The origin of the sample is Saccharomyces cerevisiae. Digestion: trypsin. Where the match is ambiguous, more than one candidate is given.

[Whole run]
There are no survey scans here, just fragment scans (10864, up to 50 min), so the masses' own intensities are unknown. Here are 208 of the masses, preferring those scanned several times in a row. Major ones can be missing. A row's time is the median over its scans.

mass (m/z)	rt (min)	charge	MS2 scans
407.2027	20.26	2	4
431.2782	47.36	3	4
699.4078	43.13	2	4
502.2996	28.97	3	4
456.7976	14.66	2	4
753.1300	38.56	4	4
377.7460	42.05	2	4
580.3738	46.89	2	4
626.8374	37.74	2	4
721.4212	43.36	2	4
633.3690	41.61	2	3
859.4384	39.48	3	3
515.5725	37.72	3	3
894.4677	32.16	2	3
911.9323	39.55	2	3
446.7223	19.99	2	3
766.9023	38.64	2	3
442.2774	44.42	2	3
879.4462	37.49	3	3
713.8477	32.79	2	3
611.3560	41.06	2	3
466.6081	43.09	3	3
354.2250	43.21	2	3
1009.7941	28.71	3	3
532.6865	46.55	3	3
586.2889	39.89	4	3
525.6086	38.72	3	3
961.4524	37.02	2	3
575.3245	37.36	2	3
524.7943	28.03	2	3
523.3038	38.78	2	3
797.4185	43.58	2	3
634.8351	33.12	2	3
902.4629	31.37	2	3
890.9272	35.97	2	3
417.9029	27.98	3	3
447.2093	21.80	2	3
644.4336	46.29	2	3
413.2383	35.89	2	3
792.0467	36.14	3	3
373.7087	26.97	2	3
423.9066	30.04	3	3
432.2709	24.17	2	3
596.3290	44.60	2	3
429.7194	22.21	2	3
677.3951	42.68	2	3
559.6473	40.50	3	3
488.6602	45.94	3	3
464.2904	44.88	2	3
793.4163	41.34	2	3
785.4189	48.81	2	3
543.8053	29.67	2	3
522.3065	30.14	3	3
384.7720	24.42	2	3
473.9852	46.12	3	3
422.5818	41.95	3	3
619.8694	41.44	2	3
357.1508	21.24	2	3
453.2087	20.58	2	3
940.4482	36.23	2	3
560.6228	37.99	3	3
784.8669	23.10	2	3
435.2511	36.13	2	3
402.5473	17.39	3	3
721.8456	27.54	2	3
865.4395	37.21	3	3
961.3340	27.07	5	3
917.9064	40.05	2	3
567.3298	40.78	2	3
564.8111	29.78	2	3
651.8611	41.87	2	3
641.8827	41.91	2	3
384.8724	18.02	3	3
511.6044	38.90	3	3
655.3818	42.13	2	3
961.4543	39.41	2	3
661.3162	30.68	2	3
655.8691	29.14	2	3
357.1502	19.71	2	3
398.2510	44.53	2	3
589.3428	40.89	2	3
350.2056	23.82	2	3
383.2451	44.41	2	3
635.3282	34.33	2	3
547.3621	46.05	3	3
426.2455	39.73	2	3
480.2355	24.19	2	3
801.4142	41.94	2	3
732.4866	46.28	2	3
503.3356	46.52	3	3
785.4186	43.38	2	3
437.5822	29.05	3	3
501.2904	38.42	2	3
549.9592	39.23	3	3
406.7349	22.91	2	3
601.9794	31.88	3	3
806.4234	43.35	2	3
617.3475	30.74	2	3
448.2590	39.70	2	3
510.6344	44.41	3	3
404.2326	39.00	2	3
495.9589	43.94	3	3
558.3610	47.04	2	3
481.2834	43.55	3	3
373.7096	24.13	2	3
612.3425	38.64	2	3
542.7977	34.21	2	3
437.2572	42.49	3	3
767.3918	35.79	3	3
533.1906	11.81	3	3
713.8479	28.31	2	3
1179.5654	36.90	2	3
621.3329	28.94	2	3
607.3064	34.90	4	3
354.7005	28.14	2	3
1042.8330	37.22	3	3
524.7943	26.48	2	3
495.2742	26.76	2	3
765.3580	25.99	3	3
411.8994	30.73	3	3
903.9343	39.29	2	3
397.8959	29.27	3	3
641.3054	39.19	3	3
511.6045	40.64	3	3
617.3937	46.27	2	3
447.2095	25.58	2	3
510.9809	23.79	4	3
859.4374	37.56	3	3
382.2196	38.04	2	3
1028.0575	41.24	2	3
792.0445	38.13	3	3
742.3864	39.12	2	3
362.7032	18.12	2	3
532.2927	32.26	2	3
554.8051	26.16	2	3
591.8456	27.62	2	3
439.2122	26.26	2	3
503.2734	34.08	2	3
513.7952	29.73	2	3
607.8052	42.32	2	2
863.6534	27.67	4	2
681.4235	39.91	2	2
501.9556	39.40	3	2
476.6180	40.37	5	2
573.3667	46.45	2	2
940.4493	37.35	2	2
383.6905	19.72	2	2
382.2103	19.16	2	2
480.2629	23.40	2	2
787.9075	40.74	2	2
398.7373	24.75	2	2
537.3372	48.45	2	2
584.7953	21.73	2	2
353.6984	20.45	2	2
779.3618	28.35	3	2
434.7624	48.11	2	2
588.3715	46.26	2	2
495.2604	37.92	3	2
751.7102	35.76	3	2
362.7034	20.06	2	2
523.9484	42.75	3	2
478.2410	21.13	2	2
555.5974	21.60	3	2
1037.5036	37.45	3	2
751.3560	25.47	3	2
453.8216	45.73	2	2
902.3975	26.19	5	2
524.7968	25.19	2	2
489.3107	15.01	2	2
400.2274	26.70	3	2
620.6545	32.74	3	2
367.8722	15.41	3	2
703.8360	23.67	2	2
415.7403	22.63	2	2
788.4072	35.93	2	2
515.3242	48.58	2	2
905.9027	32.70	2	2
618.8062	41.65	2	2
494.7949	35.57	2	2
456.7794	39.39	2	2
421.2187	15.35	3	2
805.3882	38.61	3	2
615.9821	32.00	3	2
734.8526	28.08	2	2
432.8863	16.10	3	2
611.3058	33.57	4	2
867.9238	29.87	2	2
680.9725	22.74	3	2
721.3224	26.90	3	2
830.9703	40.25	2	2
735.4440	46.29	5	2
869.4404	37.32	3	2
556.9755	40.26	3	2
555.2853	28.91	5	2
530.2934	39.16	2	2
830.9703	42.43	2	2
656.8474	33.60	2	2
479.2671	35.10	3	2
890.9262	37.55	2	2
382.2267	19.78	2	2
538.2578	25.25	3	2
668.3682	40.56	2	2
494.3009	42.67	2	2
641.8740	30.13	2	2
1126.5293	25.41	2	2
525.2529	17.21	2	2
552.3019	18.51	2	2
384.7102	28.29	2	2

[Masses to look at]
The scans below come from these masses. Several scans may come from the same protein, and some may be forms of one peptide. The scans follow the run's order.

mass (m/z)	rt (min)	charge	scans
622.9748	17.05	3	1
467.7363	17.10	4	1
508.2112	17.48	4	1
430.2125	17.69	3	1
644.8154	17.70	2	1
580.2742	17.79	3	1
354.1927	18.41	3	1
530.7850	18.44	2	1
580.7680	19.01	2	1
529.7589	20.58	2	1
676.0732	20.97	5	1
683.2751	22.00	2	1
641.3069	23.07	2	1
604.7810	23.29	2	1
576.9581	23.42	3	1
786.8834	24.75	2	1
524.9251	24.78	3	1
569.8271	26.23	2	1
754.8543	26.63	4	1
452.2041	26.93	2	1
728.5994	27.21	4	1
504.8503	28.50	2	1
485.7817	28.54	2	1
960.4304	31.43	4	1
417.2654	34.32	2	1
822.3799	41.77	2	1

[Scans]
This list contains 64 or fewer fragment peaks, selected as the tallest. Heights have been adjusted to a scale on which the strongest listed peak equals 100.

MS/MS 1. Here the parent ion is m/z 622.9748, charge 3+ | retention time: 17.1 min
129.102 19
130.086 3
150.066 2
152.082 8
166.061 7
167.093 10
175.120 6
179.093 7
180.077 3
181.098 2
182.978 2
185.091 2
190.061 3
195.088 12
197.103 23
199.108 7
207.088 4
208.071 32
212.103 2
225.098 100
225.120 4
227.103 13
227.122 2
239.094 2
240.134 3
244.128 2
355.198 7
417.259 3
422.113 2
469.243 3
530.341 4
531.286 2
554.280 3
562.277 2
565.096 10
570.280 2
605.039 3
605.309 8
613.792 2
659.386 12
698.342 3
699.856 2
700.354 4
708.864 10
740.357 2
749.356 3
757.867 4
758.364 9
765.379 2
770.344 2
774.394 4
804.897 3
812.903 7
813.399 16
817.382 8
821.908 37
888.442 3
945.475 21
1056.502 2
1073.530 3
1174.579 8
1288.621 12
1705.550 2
Candidate: SHPEKNTQGNDEINRK
Confidence in the match: near certain, 99%
Close rivals: none
From: Ubiquitin carboxyl-terminal hydrolase 9 (UBP9, P39967)
Peak assignments: y1-H2O = 129.102, y1-NH3 = 130.086, a2 = 197.103, int(PE-CO) = 199.108, b2-H2O = 207.088, b2 = 225.098, int(PE) = 227.103, int(PEK) = 355.198, y3 = 417.259, int(PEKN) = 469.243, y4 = 530.341, y5 = 659.386, int(PEKNTQ) = 698.342, y12-H2O(2+) = 699.856, y12-NH3(2+) = 700.354, y12(2+) = 708.864, y14-H2O(2+) = 812.903, y14-NH3(2+) = 813.399, y14(2+) = 821.908, y7 = 888.442, y8 = 945.475, y9-NH3 = 1056.502, y9 = 1073.530, y10 = 1174.579, y11 = 1288.621

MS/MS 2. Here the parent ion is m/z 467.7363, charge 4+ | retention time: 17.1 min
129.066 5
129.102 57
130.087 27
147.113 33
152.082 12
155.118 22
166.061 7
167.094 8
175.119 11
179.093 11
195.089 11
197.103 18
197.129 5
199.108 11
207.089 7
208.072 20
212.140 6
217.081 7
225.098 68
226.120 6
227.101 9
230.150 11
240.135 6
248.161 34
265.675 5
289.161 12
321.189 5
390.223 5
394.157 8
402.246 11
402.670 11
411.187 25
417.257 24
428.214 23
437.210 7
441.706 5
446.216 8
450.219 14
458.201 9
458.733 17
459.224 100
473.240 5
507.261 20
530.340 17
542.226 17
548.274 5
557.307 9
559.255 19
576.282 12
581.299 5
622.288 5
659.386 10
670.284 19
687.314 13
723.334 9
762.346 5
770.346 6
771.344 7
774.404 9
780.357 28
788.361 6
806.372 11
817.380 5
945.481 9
Candidate: SHPEKNTQGNDEINRK selected as M+1
Confidence in the match: very likely, 85%
Close rivals: none
From: Ubiquitin carboxyl-terminal hydrolase 9 (UBP9, P39967)
Peak assignments: y1-H2O = 129.102, y1-NH3 = 130.087, y1 = 147.113, a2 = 197.103, b2-H2O = 207.089, b2 = 225.098, y4(2+) = 265.675, y5-H2O(2+) = 321.189, y3 = 417.257, y8(2+) = 473.240, y4 = 530.340, y14(3+) = 548.274, y5 = 659.386, y6 = 774.404, y8 = 945.481

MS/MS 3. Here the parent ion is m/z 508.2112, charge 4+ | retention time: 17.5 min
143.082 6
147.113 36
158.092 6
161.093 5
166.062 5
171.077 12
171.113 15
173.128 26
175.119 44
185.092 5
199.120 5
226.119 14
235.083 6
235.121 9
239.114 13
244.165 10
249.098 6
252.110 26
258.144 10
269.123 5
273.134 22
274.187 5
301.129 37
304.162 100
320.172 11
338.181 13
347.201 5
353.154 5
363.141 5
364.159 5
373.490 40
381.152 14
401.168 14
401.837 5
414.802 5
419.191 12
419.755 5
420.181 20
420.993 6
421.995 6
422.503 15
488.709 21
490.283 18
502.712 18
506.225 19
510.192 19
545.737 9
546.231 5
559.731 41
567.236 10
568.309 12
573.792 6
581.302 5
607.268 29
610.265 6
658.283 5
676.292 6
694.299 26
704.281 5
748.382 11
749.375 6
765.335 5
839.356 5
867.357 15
Candidate: HYHEHYHNM[Oxidation]ASTSDER
Confidence in the match: near certain, 99%
Close rivals: none
From: Ubiquitin carboxyl-terminal hydrolase 9 (UBP9, P39967)
Peak assignments: y1-NH3 = 158.092, y1 = 175.119, int(HN) = 252.110, a2 = 273.134, b2 = 301.129, y2 = 304.162, b8(3+) = 373.490, y3 = 419.191, b3-H2O = 420.181, b9(3+) = 422.503, b7(2+) = 502.712, y4 = 506.225, b8(2+) = 559.731, b4 = 567.236, y5 = 607.268, y6-H2O = 676.292, y6 = 694.299, b5 = 704.281, y7 = 765.335, a6 = 839.356, b6 = 867.357

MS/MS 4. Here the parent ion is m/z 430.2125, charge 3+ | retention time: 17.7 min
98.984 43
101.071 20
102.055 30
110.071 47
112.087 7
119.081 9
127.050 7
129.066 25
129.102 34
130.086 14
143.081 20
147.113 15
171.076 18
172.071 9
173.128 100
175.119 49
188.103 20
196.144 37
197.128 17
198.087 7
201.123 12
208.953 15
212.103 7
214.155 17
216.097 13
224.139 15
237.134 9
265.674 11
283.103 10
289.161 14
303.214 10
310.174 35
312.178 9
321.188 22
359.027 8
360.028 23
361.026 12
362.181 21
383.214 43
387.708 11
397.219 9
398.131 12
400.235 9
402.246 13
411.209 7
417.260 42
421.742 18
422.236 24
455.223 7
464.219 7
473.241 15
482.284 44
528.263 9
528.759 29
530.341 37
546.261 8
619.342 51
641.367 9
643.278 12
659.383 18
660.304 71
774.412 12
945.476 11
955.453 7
Against scan 1, the neutral mass is about 578.29 Da lighter. Recurring here: scan 1's y3, y4, y5 and y8.
Candidate: NTQGNDEINRK
Confidence in the match: near certain, 99%
Close rivals: none
From: Ubiquitin carboxyl-terminal hydrolase 9 (UBP9, P39967)
Peak assignments: Q immonium = 101.071, E immonium = 102.055, R-NH3 immonium = 112.087, y1-H2O = 129.102, y1-NH3 = 130.086, y1 = 147.113, a2 = 188.103, b2-H2O = 198.087, b2 = 216.097, y4(2+) = 265.674, y2 = 303.214, y5-H2O(2+) = 321.188, y6(2+) = 387.708, y3-NH3 = 400.235, y3 = 417.260, y8(2+) = 473.241, y9-H2O(2+) = 528.263, y9-NH3(2+) = 528.759, y4 = 530.341, y5-H2O = 641.367, y5 = 659.383, y6 = 774.412, y8 = 945.476

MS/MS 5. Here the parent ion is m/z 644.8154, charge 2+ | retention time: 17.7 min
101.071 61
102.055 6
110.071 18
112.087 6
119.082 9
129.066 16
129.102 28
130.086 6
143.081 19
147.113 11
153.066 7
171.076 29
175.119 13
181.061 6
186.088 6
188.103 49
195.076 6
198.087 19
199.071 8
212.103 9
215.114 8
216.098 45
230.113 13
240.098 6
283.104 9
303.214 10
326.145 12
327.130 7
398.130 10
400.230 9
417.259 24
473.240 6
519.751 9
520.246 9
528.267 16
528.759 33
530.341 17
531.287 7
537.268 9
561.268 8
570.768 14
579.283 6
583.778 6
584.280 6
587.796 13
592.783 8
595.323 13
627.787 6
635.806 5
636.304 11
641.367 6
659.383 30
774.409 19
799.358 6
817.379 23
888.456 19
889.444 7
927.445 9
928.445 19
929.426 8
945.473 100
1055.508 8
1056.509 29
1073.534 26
The same neutral mass as scan 4, in a different charge state and at about the same time. Shared peaks include that scan's y1, y2, y3, y4, y5, y6, y8 and y8(2+).
Candidate: NTQGNDEINRK
Confidence in the match: near certain, 99%
Close rivals: none
From: Ubiquitin carboxyl-terminal hydrolase 9 (UBP9, P39967)
Peak assignments: Q immonium = 101.071, E immonium = 102.055, R-NH3 immonium = 112.087, y1-H2O = 129.102, y1-NH3 = 130.086, y1 = 147.113, int(QG) = 186.088, a2 = 188.103, b2-H2O = 198.087, b2-NH3 = 199.071, int(TQ-H2O) = 212.103, b2 = 216.098, int(TQ) = 230.113, y2 = 303.214, b3-H2O = 326.145, b3-NH3 = 327.130, y3-NH3 = 400.230, y3 = 417.259, y8(2+) = 473.240, y9-H2O(2+) = 528.267, y9-NH3(2+) = 528.759, y4 = 530.341, y9(2+) = 537.268, y10-NH3(2+) = 579.283, y10(2+) = 587.796, parent-H2O(2+) = 635.806, parent-NH3(2+) = 636.304, y5-H2O = 641.367, y5 = 659.383, y6 = 774.409, y7 = 888.456, y8-NH3 = 928.445, y8 = 945.473, y9-NH3 = 1056.509, y9 = 1073.534

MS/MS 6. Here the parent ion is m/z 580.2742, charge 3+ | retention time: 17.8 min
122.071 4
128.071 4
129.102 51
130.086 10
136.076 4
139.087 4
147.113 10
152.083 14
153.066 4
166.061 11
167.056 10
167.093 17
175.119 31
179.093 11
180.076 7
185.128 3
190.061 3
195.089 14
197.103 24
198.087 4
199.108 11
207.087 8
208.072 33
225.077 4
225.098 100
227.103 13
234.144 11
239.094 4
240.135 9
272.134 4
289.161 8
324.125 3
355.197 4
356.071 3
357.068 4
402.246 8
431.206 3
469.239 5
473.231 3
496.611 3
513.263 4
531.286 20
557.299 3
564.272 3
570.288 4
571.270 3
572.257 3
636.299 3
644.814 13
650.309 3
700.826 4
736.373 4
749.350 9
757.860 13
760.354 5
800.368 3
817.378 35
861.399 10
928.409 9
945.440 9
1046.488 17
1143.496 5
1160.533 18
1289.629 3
Relative to scan 1, the neutral mass is about 128.10 Da lighter. Recurring here: scan 1's b2. Shifted by that mass: that scan's y3 to 289.161 (y2 here), y4 to 402.246 (y3 here), y5 to 531.286 (y4 here), y7 to 760.354 (y6 here), y8 to 817.378 (y7 here).
Candidate: SHPEKNTQGNDEINR
Confidence in the match: near certain, 99%
Close rivals: none
From: Ubiquitin carboxyl-terminal hydrolase 9 (UBP9, P39967)
Peak assignments: y1 = 175.119, a2 = 197.103, int(PE-CO) = 199.108, b2-H2O = 207.087, b2 = 225.098, int(PE) = 227.103, y2-NH3 = 272.134, y2 = 289.161, int(PEK) = 355.197, y3 = 402.246, int(PEKN) = 469.239, y8(2+) = 473.231, y4 = 531.286, int(PEKNT) = 570.288, y10-NH3(2+) = 572.257, y11-NH3(2+) = 636.299, y11(2+) = 644.814, y12-NH3(2+) = 700.826, y13-NH3(2+) = 749.350, y13(2+) = 757.860, y6 = 760.354, y7 = 817.378, y8-NH3 = 928.409, y8 = 945.440, y9 = 1046.488, y10-NH3 = 1143.496, y10 = 1160.533

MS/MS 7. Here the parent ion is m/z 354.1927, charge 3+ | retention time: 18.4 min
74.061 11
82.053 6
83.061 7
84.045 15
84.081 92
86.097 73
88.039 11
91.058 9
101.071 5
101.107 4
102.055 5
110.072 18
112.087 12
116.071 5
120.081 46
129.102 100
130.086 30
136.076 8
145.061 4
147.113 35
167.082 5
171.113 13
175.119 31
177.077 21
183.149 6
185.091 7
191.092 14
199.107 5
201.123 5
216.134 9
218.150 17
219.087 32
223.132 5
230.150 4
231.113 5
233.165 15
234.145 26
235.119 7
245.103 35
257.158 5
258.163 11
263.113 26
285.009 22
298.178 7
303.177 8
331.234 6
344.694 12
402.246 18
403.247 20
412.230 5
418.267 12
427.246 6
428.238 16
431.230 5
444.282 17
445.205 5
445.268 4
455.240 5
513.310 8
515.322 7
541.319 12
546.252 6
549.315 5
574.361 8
Candidate: TKGSGDPSIAK
Confidence in the match: near certain, 99%
Close rivals: none
From: Ubiquitin carboxyl-terminal hydrolase 9 (UBP9, P39967)
Peak assignments: y1(2+) = 74.061, K-NH3 immonium = 84.081, L/I immonium = 86.097, D immonium = 88.039, K immonium = 101.107, y1-H2O = 129.102, y1-NH3 = 130.086, y1 = 147.113, y2-NH3 = 201.123, y2 = 218.150, b2 = 230.150, y5(2+) = 258.163, int(PSI) = 298.178, y3 = 331.234, y4 = 418.267, b5 = 431.230, y5 = 515.322, b6 = 546.252

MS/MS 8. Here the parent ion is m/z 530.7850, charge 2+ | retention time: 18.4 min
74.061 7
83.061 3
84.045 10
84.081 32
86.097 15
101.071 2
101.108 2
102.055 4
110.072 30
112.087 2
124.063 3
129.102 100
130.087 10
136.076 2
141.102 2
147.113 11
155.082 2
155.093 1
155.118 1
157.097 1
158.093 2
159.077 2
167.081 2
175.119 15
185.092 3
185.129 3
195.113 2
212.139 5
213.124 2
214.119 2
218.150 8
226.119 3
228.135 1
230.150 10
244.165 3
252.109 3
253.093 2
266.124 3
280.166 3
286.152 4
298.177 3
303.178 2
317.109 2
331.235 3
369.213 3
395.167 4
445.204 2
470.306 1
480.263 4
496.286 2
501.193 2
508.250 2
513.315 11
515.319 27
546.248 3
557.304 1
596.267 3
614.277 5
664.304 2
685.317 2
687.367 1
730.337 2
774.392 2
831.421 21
The same neutral mass as scan 7, at another charge and at about the same time. The peaks in common include scan 7's b2, b6, y1, y2, y3 and y5.
Candidate: TKGSGDPSIAK
Confidence in the match: near certain, 99%
Close rivals: none
From: Ubiquitin carboxyl-terminal hydrolase 9 (UBP9, P39967)
Peak assignments: a1 = 74.061, K-NH3 immonium = 84.081, L/I immonium = 86.097, K immonium = 101.108, y1-H2O = 129.102, y1-NH3 = 130.087, y1 = 147.113, b2-H2O = 212.139, b2-NH3 = 213.124, y2 = 218.150, b2 = 230.150, int(PSI-H2O) = 280.166, int(PSI) = 298.177, int(GSGD) = 317.109, y3 = 331.235, int(PSIA) = 369.213, y10(2+) = 480.263, y5 = 515.319, b6 = 546.248, y7 = 687.367, b8 = 730.337, y8 = 774.392, y9 = 831.421

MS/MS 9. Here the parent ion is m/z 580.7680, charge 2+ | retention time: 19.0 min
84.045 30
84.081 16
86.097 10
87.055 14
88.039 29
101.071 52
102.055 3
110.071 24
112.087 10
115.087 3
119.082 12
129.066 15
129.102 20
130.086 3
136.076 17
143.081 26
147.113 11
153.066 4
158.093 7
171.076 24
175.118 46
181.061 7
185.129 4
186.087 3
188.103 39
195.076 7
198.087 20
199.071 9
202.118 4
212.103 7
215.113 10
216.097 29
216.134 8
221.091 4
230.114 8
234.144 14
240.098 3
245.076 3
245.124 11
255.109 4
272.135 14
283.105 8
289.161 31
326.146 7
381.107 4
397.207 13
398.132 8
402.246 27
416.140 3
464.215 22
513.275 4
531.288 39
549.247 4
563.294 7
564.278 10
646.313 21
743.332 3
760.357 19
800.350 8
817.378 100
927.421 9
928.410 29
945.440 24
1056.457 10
Against scan 4, the neutral mass is about 128.09 Da lighter. Shared peaks include scan 4's b2. Shifted by that mass: scan 4's y2 to 175.118 (y1 here), y3 to 289.161 (y2 here), y4 to 402.246 (y3 here), y5 to 531.288 (y4 here), y6 to 646.313 (y5 here).
Candidate: NTQGNDEINR
Confidence in the match: near certain, 99%
Close rivals: none
From: Ubiquitin carboxyl-terminal hydrolase 9 (UBP9, P39967)
Peak assignments: E-H2O immonium = 84.045, L/I immonium = 86.097, a1 = 87.055, D immonium = 88.039, Q immonium = 101.071, E immonium = 102.055, R-NH3 immonium = 112.087, y1-NH3 = 158.093, y1 = 175.118, int(QG) = 186.087, a2 = 188.103, b2-H2O = 198.087, b2-NH3 = 199.071, int(TQ-CO) = 202.118, int(TQ-H2O) = 212.103, b2 = 216.097, int(TQ) = 230.114, int(DE) = 245.076, y2-NH3 = 272.135, y2 = 289.161, b3-H2O = 326.146, y3 = 402.246, int(GNDE) = 416.140, y8-H2O(2+) = 464.215, y4-H2O = 513.275, y4 = 531.288, y5 = 646.313, y6-NH3 = 743.332, y6 = 760.357, y7-NH3 = 800.350, y7 = 817.378, y8-H2O = 927.421, y8-NH3 = 928.410, y8 = 945.440

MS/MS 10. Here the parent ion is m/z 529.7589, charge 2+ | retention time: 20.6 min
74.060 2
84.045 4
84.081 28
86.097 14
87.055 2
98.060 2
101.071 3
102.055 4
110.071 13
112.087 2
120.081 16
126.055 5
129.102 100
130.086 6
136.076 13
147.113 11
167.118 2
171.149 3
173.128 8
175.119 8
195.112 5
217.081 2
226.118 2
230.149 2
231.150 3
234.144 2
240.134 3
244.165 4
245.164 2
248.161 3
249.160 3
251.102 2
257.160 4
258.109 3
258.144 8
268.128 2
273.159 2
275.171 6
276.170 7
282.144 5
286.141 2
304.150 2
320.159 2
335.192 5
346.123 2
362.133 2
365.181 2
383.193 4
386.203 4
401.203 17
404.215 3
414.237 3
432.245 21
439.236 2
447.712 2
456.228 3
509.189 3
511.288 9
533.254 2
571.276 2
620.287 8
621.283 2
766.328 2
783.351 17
Candidate: FKYSEEQK
Confidence in the match: near certain, 99%
Close rivals: none
From: Ubiquitin carboxyl-terminal hydrolase 9 (UBP9, P39967)
Peak assignments: E-H2O immonium = 84.045, K-NH3 immonium = 84.081, Q immonium = 101.071, E immonium = 102.055, F immonium = 120.081, y1-H2O = 129.102, y1-NH3 = 130.086, Y immonium = 136.076, y1 = 147.113, y2-H2O = 257.160, y2-NH3 = 258.144, y2 = 275.171, b2 = 276.170, int(SEE) = 346.123, y3-H2O = 386.203, y3 = 404.215, b3 = 439.236, y7(2+) = 456.228, int(YSEE) = 509.189, y4 = 533.254, y5 = 620.287, y6 = 783.351

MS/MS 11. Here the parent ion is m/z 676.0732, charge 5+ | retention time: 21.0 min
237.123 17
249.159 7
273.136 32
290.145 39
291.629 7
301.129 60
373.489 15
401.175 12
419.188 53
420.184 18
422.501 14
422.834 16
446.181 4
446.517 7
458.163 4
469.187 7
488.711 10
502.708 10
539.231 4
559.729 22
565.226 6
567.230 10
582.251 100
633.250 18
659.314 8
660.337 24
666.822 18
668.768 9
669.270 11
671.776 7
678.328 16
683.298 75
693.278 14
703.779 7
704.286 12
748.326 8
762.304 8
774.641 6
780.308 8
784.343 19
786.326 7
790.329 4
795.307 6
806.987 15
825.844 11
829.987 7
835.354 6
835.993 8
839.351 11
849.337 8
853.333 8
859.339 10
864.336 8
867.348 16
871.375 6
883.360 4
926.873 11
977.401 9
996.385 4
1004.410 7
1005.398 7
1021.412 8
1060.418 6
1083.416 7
Relative to scan 3, this peptide measures about 1346.51 Da heavier. Recurring here: that scan's b2, b4, b5, b6, b7(2+), b8(2+), b8(3+) and b9(3+).
Candidate: HYHEHYHNM[Oxidation]ASTSDEREYDSSTTYEDR
Confidence in the match: near certain, 99%
Close rivals: none
From: Ubiquitin carboxyl-terminal hydrolase 9 (UBP9, P39967)
Peak assignments: a2 = 273.136, y2 = 290.145, y4(2+) = 291.629, b2 = 301.129, b8(3+) = 373.489, y3-H2O = 401.175, y3 = 419.188, b9(3+) = 422.501, b9(3+) iso1 = 422.834, b10(3+) = 446.181, b7(2+) = 502.708, b8(2+) = 559.729, y4-NH3 = 565.226, b4 = 567.230, y4 = 582.251, b9(2+) = 633.250, b10(2+) = 668.768, b10(2+) iso1 = 669.270, y5 = 683.298, b5 = 704.286, y6 = 784.343, b19(3+) = 806.987, y13(2+) = 825.844, b20(3+) = 835.993, a6 = 839.351, b6-H2O = 849.337, b6 = 867.348, y7 = 871.375, y14(2+) = 883.360, y15(2+) = 926.873, y16(2+) = 977.401, b7 = 1004.410

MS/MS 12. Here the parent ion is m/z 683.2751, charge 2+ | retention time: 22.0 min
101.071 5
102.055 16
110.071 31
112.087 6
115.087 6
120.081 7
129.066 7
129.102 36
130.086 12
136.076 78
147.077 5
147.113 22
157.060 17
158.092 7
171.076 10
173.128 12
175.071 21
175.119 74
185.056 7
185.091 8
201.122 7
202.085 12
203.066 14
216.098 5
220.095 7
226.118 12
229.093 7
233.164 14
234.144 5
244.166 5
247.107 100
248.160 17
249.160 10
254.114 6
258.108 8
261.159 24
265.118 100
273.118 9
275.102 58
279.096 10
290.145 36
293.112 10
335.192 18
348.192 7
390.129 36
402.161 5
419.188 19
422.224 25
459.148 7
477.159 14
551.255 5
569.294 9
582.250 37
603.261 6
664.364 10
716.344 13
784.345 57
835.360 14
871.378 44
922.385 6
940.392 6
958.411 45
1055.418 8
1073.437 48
Relative to scan 11, this peptide measures about 2010.79 Da lighter. Shared peaks include that scan's y2, y3, y4, y6 and y7.
Candidate: EYDSSTTYEDR
Confidence in the match: near certain, 99%
Close rivals: none
From: Ubiquitin carboxyl-terminal hydrolase 9 (UBP9, P39967)
Peak assignments: a1 = 102.055, R-NH3 immonium = 112.087, Y immonium = 136.076, int(SS-CO) = 147.077, int(SS-H2O) = 157.060, y1-NH3 = 158.092, int(SS) = 175.071, y1 = 175.119, int(DS-H2O) = 185.056, int(DS) = 203.066, a2 = 265.118, y2-NH3 = 273.118, b2-H2O = 275.102, int(YD) = 279.096, y2 = 290.145, b2 = 293.112, b3-H2O = 390.129, y3-NH3 = 402.161, y3 = 419.188, b4-H2O = 477.159, y4 = 582.250, y6 = 784.345, y7 = 871.378, y8-H2O = 940.392, y8 = 958.411, y9-H2O = 1055.418, y9 = 1073.437

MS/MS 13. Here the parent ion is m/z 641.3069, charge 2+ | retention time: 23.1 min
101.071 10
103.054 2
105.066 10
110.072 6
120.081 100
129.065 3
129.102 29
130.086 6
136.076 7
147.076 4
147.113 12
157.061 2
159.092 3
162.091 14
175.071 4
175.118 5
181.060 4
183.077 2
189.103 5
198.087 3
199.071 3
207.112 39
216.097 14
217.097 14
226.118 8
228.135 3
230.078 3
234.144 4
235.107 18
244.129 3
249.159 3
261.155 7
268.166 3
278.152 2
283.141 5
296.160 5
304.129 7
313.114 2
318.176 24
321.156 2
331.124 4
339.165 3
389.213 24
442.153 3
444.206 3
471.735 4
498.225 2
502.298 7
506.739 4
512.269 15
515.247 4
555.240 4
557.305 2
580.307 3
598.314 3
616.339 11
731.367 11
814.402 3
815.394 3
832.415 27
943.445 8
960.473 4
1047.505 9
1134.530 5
Candidate: FSSQTDNLAGNK
Confidence in the match: near certain, 99%
Close rivals: none
From: Ubiquitin carboxyl-terminal hydrolase 9 (UBP9, P39967)
Peak assignments: Q immonium = 101.071, F immonium = 120.081, int(AG) = 129.065, y1-H2O = 129.102, y1-NH3 = 130.086, int(SS-CO) = 147.076, y1 = 147.113, int(SS-H2O) = 157.061, int(SS) = 175.071, int(SQ-H2O) = 198.087, a2 = 207.112, int(SQ) = 216.097, b2-H2O = 217.097, int(NL) = 228.135, int(DN) = 230.078, b2 = 235.107, y2-NH3 = 244.129, y2 = 261.155, b3-H2O = 304.129, int(TDN-H2O) = 313.114, y3 = 318.176, int(TDN) = 331.124, y4 = 389.213, int(TDNL) = 444.206, y9-H2O(2+) = 471.735, y5 = 502.298, y10-H2O(2+) = 515.247, y6 = 616.339, y7 = 731.367, y8-H2O = 814.402, y8-NH3 = 815.394, y8 = 832.415, y9-NH3 = 943.445, y9 = 960.473, y10 = 1047.505, y11 = 1134.530

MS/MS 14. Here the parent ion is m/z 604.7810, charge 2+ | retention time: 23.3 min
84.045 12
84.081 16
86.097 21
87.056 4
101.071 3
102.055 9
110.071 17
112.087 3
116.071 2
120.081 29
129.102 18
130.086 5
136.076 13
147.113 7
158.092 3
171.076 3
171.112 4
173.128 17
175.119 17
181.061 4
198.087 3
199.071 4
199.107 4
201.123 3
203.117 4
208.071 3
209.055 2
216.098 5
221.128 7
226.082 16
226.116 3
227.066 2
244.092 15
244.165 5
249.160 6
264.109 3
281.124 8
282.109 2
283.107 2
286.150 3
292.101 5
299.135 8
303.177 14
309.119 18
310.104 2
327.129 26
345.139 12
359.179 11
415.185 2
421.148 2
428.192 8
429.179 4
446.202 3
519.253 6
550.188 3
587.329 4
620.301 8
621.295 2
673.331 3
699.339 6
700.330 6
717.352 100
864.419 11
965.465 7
Candidate: ENTFPTSEQR
Confidence in the match: near certain, 99%
Close rivals: none
From: Ubiquitin carboxyl-terminal hydrolase 9 (UBP9, P39967)
Peak assignments: E-H2O immonium = 84.045, N immonium = 87.056, Q immonium = 101.071, a1 = 102.055, R-NH3 immonium = 112.087, F immonium = 120.081, y1-NH3 = 158.092, int(PT-CO) = 171.112, y1 = 175.119, int(PT) = 199.107, a2 = 216.098, b2-H2O = 226.082, b2-NH3 = 227.066, b2 = 244.092, y2-NH3 = 286.150, y2 = 303.177, b3-H2O = 327.129, b3 = 345.139, y6(2+) = 359.179, int(PTSE) = 415.185, y4 = 519.253, y5 = 620.301, y6-H2O = 699.339, y6-NH3 = 700.330, y6 = 717.352, y7 = 864.419, y8 = 965.465

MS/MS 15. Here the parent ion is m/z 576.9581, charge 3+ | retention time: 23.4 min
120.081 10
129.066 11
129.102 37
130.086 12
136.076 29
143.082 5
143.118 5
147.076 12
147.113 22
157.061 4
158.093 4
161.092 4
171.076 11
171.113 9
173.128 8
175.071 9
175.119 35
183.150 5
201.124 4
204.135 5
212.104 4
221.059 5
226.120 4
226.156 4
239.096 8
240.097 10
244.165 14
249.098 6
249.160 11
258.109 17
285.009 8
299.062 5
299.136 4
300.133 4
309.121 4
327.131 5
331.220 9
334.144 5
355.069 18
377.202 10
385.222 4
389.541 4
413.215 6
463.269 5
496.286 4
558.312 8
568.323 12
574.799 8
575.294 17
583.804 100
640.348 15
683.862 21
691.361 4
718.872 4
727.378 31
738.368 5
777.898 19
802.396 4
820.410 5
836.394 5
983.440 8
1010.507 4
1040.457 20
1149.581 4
Candidate: SSTSSIPSNLASHERR
Confidence in the match: very likely, 90%
Close rivals: none
From: Ubiquitin carboxyl-terminal hydrolase 9 (UBP9, P39967)
Peak assignments: a2 = 147.076, b2-H2O = 157.061, y1-NH3 = 158.093, int(SI-CO) = 173.128, b2 = 175.071, y1 = 175.119, int(SI) = 201.124, b3-H2O = 258.109, int(PSN) = 299.136, y2 = 331.220, y10-H2O(2+) = 574.799, y10-NH3(2+) = 575.294, y10(2+) = 583.804, y11(2+) = 640.348, y12(2+) = 683.862, y13(2+) = 727.378, y6-NH3 = 738.368, y14(2+) = 777.898, y10-NH3 = 1149.581

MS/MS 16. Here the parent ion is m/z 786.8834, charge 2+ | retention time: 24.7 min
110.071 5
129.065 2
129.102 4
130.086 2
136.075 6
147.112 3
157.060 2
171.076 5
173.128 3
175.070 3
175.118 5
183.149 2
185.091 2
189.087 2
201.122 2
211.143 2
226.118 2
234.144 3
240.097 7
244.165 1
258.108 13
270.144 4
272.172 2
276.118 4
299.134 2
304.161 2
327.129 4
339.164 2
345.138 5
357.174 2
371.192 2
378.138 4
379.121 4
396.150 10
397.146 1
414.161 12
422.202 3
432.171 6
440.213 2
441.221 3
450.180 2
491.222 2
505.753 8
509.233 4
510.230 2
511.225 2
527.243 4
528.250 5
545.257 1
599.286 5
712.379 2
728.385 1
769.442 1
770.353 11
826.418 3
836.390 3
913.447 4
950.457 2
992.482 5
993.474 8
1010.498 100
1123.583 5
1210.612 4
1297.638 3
Compared with scan 15, this peptide measures about 156.10 Da lighter. The peaks in common include that scan's b2 and y1. Moved by the same mass, divided by the ion's charge: that scan's y10(2+) to 505.753 (y9(2+) here).
Candidate: SSTSSIPSNLASHER
Confidence in the match: near certain, 99%
Close rivals: none
From: Ubiquitin carboxyl-terminal hydrolase 9 (UBP9, P39967)
Peak assignments: H immonium = 110.071, b2-H2O = 157.060, int(ST-H2O) = 171.076, int(SI-CO) = 173.128, b2 = 175.070, y1 = 175.118, int(IP-CO) = 183.149, int(PS) = 185.091, int(ST) = 189.087, int(SI) = 201.122, int(IP) = 211.143, b3-H2O = 258.108, b3 = 276.118, int(PSN) = 299.134, y2 = 304.161, b4-H2O = 345.138, b5-H2O = 432.171, y3 = 441.221, b5 = 450.180, y9(2+) = 505.753, y4-NH3 = 511.225, y4 = 528.250, b6-H2O = 545.257, y5 = 599.286, y6 = 712.379, y7 = 826.418, y8 = 913.447, y9-H2O = 992.482, y9-NH3 = 993.474, y9 = 1010.498, y10 = 1123.583, y11 = 1210.612, y12 = 1297.638

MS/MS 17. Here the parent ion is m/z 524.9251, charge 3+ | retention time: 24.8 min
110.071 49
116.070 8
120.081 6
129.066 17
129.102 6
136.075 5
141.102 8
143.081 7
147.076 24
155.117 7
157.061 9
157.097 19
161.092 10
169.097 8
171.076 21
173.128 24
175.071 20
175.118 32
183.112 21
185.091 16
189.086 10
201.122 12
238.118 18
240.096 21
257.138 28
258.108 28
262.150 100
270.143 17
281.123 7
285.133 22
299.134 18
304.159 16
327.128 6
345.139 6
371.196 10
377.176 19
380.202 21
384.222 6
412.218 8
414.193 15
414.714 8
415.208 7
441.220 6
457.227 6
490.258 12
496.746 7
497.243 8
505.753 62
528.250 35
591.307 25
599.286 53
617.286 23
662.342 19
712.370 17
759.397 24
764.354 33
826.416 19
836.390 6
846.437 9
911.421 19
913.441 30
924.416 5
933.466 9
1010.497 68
Same neutral mass as scan 16, at another charge and at about the same time. Shared peaks include scan 16's y3, y4, y5, y6, y7, y8, y9 and y9(2+).
Candidate: SSTSSIPSNLASHER
Confidence in the match: near certain, 99%
Close rivals: none
From: Ubiquitin carboxyl-terminal hydrolase 9 (UBP9, P39967)
Peak assignments: H immonium = 110.071, a2 = 147.076, b2-H2O = 157.061, int(PS-CO) = 157.097, int(ST-CO) = 161.092, int(ST-H2O) = 171.076, int(SI-CO) = 173.128, b2 = 175.071, y1 = 175.118, int(SI-H2O) = 183.112, int(PS) = 185.091, int(ST) = 189.086, int(SI) = 201.122, b3-H2O = 258.108, int(PSN-H2O) = 281.123, int(PSN) = 299.134, y2 = 304.159, b4-H2O = 345.139, int(IPSN) = 412.218, y3 = 441.220, y8(2+) = 457.227, y9-H2O(2+) = 496.746, y9-NH3(2+) = 497.243, y9(2+) = 505.753, y4 = 528.250, y5 = 599.286, y6 = 712.370, y7 = 826.416, y8 = 913.441, y9 = 1010.497

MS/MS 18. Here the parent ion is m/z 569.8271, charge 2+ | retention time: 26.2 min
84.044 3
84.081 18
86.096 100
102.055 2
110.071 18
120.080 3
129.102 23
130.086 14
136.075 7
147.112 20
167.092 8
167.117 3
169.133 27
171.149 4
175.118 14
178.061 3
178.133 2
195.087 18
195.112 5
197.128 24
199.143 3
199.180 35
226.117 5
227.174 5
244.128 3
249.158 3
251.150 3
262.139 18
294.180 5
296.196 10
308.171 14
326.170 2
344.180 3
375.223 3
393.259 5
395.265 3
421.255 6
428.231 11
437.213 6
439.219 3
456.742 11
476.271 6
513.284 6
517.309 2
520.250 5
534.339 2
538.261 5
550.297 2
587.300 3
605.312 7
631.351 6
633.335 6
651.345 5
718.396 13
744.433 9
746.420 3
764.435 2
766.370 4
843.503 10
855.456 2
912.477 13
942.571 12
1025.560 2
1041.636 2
Candidate: unknown

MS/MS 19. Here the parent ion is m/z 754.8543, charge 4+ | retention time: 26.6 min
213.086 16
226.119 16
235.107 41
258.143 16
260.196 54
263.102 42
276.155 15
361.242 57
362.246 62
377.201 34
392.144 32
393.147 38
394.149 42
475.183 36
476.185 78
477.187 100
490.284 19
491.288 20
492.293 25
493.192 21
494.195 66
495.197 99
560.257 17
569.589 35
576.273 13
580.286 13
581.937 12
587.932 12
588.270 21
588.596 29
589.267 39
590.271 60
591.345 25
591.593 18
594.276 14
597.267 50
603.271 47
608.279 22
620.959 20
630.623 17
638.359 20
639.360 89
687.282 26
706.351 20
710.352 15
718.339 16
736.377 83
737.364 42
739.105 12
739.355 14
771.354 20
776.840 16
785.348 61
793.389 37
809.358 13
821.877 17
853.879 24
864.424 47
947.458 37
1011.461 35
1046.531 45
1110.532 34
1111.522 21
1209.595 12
Candidate: KDDNNEM[Oxidation]ERPQPVHTVVM[Oxidation]ASDTLTEK
Confidence in the match: near certain, 99%
Close rivals: none
From: Ubiquitin carboxyl-terminal hydrolase 9 (UBP9, P39967)
Peak assignments: b2-H2O = 226.119, y2-H2O = 258.143, y2 = 276.155, y3 = 377.201, y4 = 490.284, b14(3+) = 569.589, b15(3+) = 603.271, b11(2+) = 687.282, y6 = 706.351, b13-NH3(2+) = 776.840, b13(2+) = 785.348, y7 = 793.389, b21(3+) = 809.358, b14(2+) = 853.879, y8 = 864.424, y9-CH4SO = 947.458, y9 = 1011.461, y10-CH4SO = 1046.531, y10 = 1110.532, y11 = 1209.595

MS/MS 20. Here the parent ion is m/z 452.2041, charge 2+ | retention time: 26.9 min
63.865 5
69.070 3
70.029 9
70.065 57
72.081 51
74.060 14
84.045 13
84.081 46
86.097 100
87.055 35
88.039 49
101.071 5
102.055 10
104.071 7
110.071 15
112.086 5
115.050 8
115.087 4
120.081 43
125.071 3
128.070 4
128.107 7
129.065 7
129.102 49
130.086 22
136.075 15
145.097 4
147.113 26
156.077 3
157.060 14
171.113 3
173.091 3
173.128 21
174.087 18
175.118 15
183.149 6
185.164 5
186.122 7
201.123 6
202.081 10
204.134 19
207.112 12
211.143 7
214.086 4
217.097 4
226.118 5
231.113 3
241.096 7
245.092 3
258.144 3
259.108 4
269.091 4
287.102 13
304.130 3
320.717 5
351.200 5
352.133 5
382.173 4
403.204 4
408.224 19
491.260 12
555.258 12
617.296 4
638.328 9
Candidate: NSFM[Oxidation]GFGK
Confidence in the match: near certain, 99%
Close rivals: none
From: Ubiquitin carboxyl-terminal hydrolase 9 (UBP9, P39967)
Peak assignments: K-NH3 immonium = 84.081, a1 = 87.055, F immonium = 120.081, y1-H2O = 129.102, y1-NH3 = 130.086, y1 = 147.113, a2 = 174.087, y2-H2O = 186.122, b2 = 202.081, y2 = 204.134, y3 = 351.200, int(FM[Oxidation]G) = 352.133, y4 = 408.224, y5-CH4SO = 491.260, y5 = 555.258, y6-CH4SO = 638.328

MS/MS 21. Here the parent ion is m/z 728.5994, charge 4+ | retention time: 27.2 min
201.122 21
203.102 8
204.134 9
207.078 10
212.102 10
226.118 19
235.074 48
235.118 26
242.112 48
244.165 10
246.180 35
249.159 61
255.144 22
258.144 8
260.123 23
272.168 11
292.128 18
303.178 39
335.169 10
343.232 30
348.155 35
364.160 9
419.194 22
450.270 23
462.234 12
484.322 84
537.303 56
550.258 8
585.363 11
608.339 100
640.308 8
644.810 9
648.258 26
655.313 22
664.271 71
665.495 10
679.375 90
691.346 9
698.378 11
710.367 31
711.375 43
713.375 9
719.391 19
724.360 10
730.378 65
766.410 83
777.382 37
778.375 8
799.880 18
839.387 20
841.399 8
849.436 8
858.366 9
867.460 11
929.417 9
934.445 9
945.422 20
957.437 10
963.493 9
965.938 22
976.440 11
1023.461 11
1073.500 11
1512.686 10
Candidate: M[Oxidation]SLAPHEYKPVQTTESDNTSAASGFVK
Confidence in the match: near certain, 99%
Close rivals: none
From: Activator of SKN7 protein 10 (ASK10, P48361)
Peak assignments: a2 = 207.078, b2 = 235.074, int(TSA-H2O) = 242.112, y2 = 246.180, int(TSA) = 260.123, int(SGF) = 292.128, b3 = 348.155, int(PHE) = 364.160, b4 = 419.194, y4 = 450.270, y5 = 537.303, y6 = 608.339, y7 = 679.375, y8 = 766.410, y9-H2O = 849.436, y9 = 867.460, b8 = 945.422, b17-NH3(2+) = 957.437, y10-H2O = 963.493, b17(2+) = 965.938, b9 = 1073.500

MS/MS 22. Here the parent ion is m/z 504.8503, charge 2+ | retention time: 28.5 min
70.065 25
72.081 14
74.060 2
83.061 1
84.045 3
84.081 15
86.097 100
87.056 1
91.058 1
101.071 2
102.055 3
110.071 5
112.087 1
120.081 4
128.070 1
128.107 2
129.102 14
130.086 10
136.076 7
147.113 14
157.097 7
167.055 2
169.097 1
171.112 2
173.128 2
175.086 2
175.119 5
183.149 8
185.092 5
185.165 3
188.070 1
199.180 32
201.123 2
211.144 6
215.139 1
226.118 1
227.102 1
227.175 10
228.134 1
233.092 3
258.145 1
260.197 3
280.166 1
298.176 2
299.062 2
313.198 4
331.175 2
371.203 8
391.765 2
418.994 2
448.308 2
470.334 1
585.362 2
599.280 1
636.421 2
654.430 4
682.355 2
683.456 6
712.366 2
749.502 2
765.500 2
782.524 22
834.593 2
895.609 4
Candidate: IIVGRPLLK
Confidence in the match: very likely, 95%
Close rivals: none
From: Ubiquitin carboxyl-terminal hydrolase 9 (UBP9, P39967)
Peak assignments: P immonium = 70.065, V immonium = 72.081, K-NH3 immonium = 84.081, L/I immonium = 86.097, R-NH3 immonium = 112.087, y1-H2O = 129.102, y1-NH3 = 130.086, y1 = 147.113, int(VG) = 157.097, int(PL-CO) = 183.149, a2 = 199.180, int(PL) = 211.144, b2 = 227.175, y2 = 260.197, int(VGR) = 313.198, y7(2+) = 391.765, y8(2+) = 448.308, y4 = 470.334, b6 = 636.421, y6 = 683.456, b7 = 749.502, y7-NH3 = 765.500, y7 = 782.524, y8 = 895.609

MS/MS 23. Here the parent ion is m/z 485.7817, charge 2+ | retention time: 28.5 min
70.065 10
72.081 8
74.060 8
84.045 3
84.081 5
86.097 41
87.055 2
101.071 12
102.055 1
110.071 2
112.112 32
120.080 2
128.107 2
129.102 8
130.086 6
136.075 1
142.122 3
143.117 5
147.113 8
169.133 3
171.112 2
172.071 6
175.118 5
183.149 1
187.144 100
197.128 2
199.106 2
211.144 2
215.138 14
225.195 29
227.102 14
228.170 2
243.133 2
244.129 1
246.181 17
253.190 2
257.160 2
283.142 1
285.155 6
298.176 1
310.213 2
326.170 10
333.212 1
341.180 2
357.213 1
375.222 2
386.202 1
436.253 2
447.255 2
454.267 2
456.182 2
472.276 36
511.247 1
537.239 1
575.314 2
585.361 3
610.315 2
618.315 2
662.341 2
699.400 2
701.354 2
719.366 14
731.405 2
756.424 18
Candidate: TLGNIPEVK
Confidence in the match: near certain, 99%
Close rivals: none
From: Ubiquitin carboxyl-terminal hydrolase 9 (UBP9, P39967)
Peak assignments: P immonium = 70.065, V immonium = 72.081, a1 = 74.060, E-H2O immonium = 84.045, K-NH3 immonium = 84.081, L/I immonium = 86.097, N immonium = 87.055, E immonium = 102.055, y1-H2O = 129.102, y1-NH3 = 130.086, int(LG-CO) = 143.117, y1 = 147.113, int(LG) = 171.112, int(GN) = 172.071, int(IP-CO) = 183.149, a2 = 187.144, b2-H2O = 197.128, int(PE-CO) = 199.106, int(IP) = 211.144, b2 = 215.138, int(PE) = 227.102, y2-H2O = 228.170, y2 = 246.181, int(LGN) = 285.155, int(PEV) = 326.170, y3-H2O = 357.213, y3 = 375.222, b4 = 386.202, y4-H2O = 454.267, y4 = 472.276, y5 = 585.361, y6 = 699.400, y7 = 756.424

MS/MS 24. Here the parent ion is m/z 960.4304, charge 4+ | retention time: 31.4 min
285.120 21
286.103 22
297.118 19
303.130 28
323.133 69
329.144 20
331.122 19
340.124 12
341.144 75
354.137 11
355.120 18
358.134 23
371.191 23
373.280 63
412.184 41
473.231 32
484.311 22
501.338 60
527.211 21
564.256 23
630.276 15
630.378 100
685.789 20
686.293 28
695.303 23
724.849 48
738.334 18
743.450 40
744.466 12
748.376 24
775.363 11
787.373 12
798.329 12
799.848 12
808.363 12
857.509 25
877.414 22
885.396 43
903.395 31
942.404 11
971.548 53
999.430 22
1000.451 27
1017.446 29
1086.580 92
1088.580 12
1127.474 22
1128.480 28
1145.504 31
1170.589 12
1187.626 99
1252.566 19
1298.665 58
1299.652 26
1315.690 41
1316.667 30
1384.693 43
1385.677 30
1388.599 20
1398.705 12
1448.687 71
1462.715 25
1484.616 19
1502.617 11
Candidate: ETQADKTENQNENIDTSSQDQM[Oxidation]QTDNNIEQLIK
Confidence in the match: near certain, 99%
Close rivals: none
From: Ubiquitin carboxyl-terminal hydrolase 9 (UBP9, P39967)
Peak assignments: int(SSQ-H2O) = 285.120, int(SSQ) = 303.130, int(SQD) = 331.122, int(NEN-H2O) = 340.124, b3-H2O = 341.144, int(NEN) = 358.134, int(IEQ) = 371.191, y3 = 373.280, b4-H2O = 412.184, int(KTEN) = 473.231, y4-NH3 = 484.311, y4 = 501.338, b5-H2O = 527.211, b10-H2O(2+) = 564.256, b11(2+) = 630.276, y5 = 630.378, b12-H2O(2+) = 685.789, b12-NH3(2+) = 686.293, y13-NH3(2+) = 787.373, b14-NH3(2+) = 799.848, b14(2+) = 808.363, y7 = 857.509, b8-H2O = 885.396, b8 = 903.395, y8 = 971.548, b9-H2O = 999.430, b9 = 1017.446, y9 = 1086.580, b10-NH3 = 1128.480, b10 = 1145.504, y10-NH3 = 1170.589, y10 = 1187.626, y11-NH3 = 1298.665, y11 = 1315.690, b12 = 1388.599, y12 = 1462.715, b13-H2O = 1484.616, b13 = 1502.617

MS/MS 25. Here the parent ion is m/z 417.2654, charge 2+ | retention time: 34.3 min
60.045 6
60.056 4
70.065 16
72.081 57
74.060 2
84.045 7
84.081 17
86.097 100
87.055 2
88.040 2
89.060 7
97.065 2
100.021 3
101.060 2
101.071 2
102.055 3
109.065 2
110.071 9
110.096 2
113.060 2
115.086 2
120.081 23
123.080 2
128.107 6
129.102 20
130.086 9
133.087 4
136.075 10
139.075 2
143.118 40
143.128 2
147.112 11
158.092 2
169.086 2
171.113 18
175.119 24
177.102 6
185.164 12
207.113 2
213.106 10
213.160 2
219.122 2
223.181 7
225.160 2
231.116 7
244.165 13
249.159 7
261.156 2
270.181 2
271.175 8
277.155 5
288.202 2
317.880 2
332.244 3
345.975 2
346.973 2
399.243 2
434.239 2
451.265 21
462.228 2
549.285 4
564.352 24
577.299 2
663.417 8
Candidate: GLVIYLR
Confidence in the match: near certain, 99%
Close rivals: none
From: Activator of SKN7 protein 10 (ASK10, P48361)
Peak assignments: V immonium = 72.081, L/I immonium = 86.097, Y immonium = 136.075, a2 = 143.118, y1-NH3 = 158.092, b2 = 171.113, y1 = 175.119, int(LV-CO) = 185.164, int(LV) = 213.160, int(IY-CO) = 249.159, b3 = 270.181, y2-NH3 = 271.175, int(IY) = 277.155, y2 = 288.202, y3-NH3 = 434.239, y3 = 451.265, y4 = 564.352, y5 = 663.417

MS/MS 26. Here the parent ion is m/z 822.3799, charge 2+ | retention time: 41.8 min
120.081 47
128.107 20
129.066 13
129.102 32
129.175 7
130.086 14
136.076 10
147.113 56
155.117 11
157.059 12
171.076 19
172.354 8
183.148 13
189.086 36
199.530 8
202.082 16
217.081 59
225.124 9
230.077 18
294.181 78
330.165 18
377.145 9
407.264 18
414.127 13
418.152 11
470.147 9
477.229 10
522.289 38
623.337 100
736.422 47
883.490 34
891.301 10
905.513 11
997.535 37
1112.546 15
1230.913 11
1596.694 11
Candidate: TDNSNDNFITDLFK
Confidence in the match: near certain, 99%
Close rivals: none
From: Ubiquitin carboxyl-terminal hydrolase 9 (UBP9, P39967)
Peak assignments: F immonium = 120.081, y1-H2O = 129.102, y1-NH3 = 130.086, y1 = 147.113, a2 = 189.086, int(NS) = 202.082, b2 = 217.081, int(DN) = 230.077, y2 = 294.181, int(ITD) = 330.165, int(DNF) = 377.145, y3 = 407.264, b4 = 418.152, y4 = 522.289, y5 = 623.337, y6 = 736.422, y7 = 883.490, b8-NH3 = 891.301, y8 = 997.535, y9 = 1112.546

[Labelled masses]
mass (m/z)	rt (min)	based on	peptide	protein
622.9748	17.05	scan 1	SHPEKNTQGNDEINRK	UBP9
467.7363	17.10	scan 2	SHPEKNTQGNDEINRK selected as M+1	UBP9
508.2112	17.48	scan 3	HYHEHYHNM[Oxidation]ASTSDER	UBP9
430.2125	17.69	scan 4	NTQGNDEINRK	UBP9
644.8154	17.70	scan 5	NTQGNDEINRK	UBP9
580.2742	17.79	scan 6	SHPEKNTQGNDEINR	UBP9
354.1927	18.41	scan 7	TKGSGDPSIAK	UBP9
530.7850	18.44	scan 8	TKGSGDPSIAK	UBP9
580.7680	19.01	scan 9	NTQGNDEINR	UBP9
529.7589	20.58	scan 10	FKYSEEQK	UBP9
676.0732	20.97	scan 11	HYHEHYHNM[Oxidation]ASTSDEREYDSSTTYEDR	UBP9
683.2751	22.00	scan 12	EYDSSTTYEDR	UBP9
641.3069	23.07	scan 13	FSSQTDNLAGNK	UBP9
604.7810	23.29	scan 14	ENTFPTSEQR	UBP9
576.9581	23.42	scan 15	SSTSSIPSNLASHERR	UBP9
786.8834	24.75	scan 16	SSTSSIPSNLASHER	UBP9
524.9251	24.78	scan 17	SSTSSIPSNLASHER	UBP9
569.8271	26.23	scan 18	unknown	-
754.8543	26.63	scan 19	KDDNNEM[Oxidation]ERPQPVHTVVM[Oxidation]ASDTLTEK	UBP9
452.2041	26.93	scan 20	NSFM[Oxidation]GFGK	UBP9
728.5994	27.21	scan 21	M[Oxidation]SLAPHEYKPVQTTESDNTSAASGFVK	ASK10
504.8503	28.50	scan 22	IIVGRPLLK	UBP9
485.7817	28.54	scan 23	TLGNIPEVK	UBP9
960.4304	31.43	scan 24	ETQADKTENQNENIDTSSQDQM[Oxidation]QTDNNIEQLIK	UBP9
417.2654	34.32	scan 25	GLVIYLR	ASK10
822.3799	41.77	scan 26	TDNSNDNFITDLFK	UBP9

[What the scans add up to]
- Scans 1, 2, 3, 4, 5, 6, 7, 8, 9, 10, 11, 12, 13, 14, 15, 16, 17, 19, 20, 22, 23, 24 and 26: 19 peptides of Ubiquitin carboxyl-terminal hydrolase 9 (UBP9, P39967). These scans cover residues 13-28, 35-45, 51-66, 69-107, 244-251, 262-287, 295-303, 357-366, 465-478, 565-572, 666-698 and 719-727 of its 754 residues.
- Scans 21 and 25: 2 peptides of Activator of SKN7 protein 10 (ASK10, P48361). These scans cover residues 130-136 and 222-248 of its 1146 residues.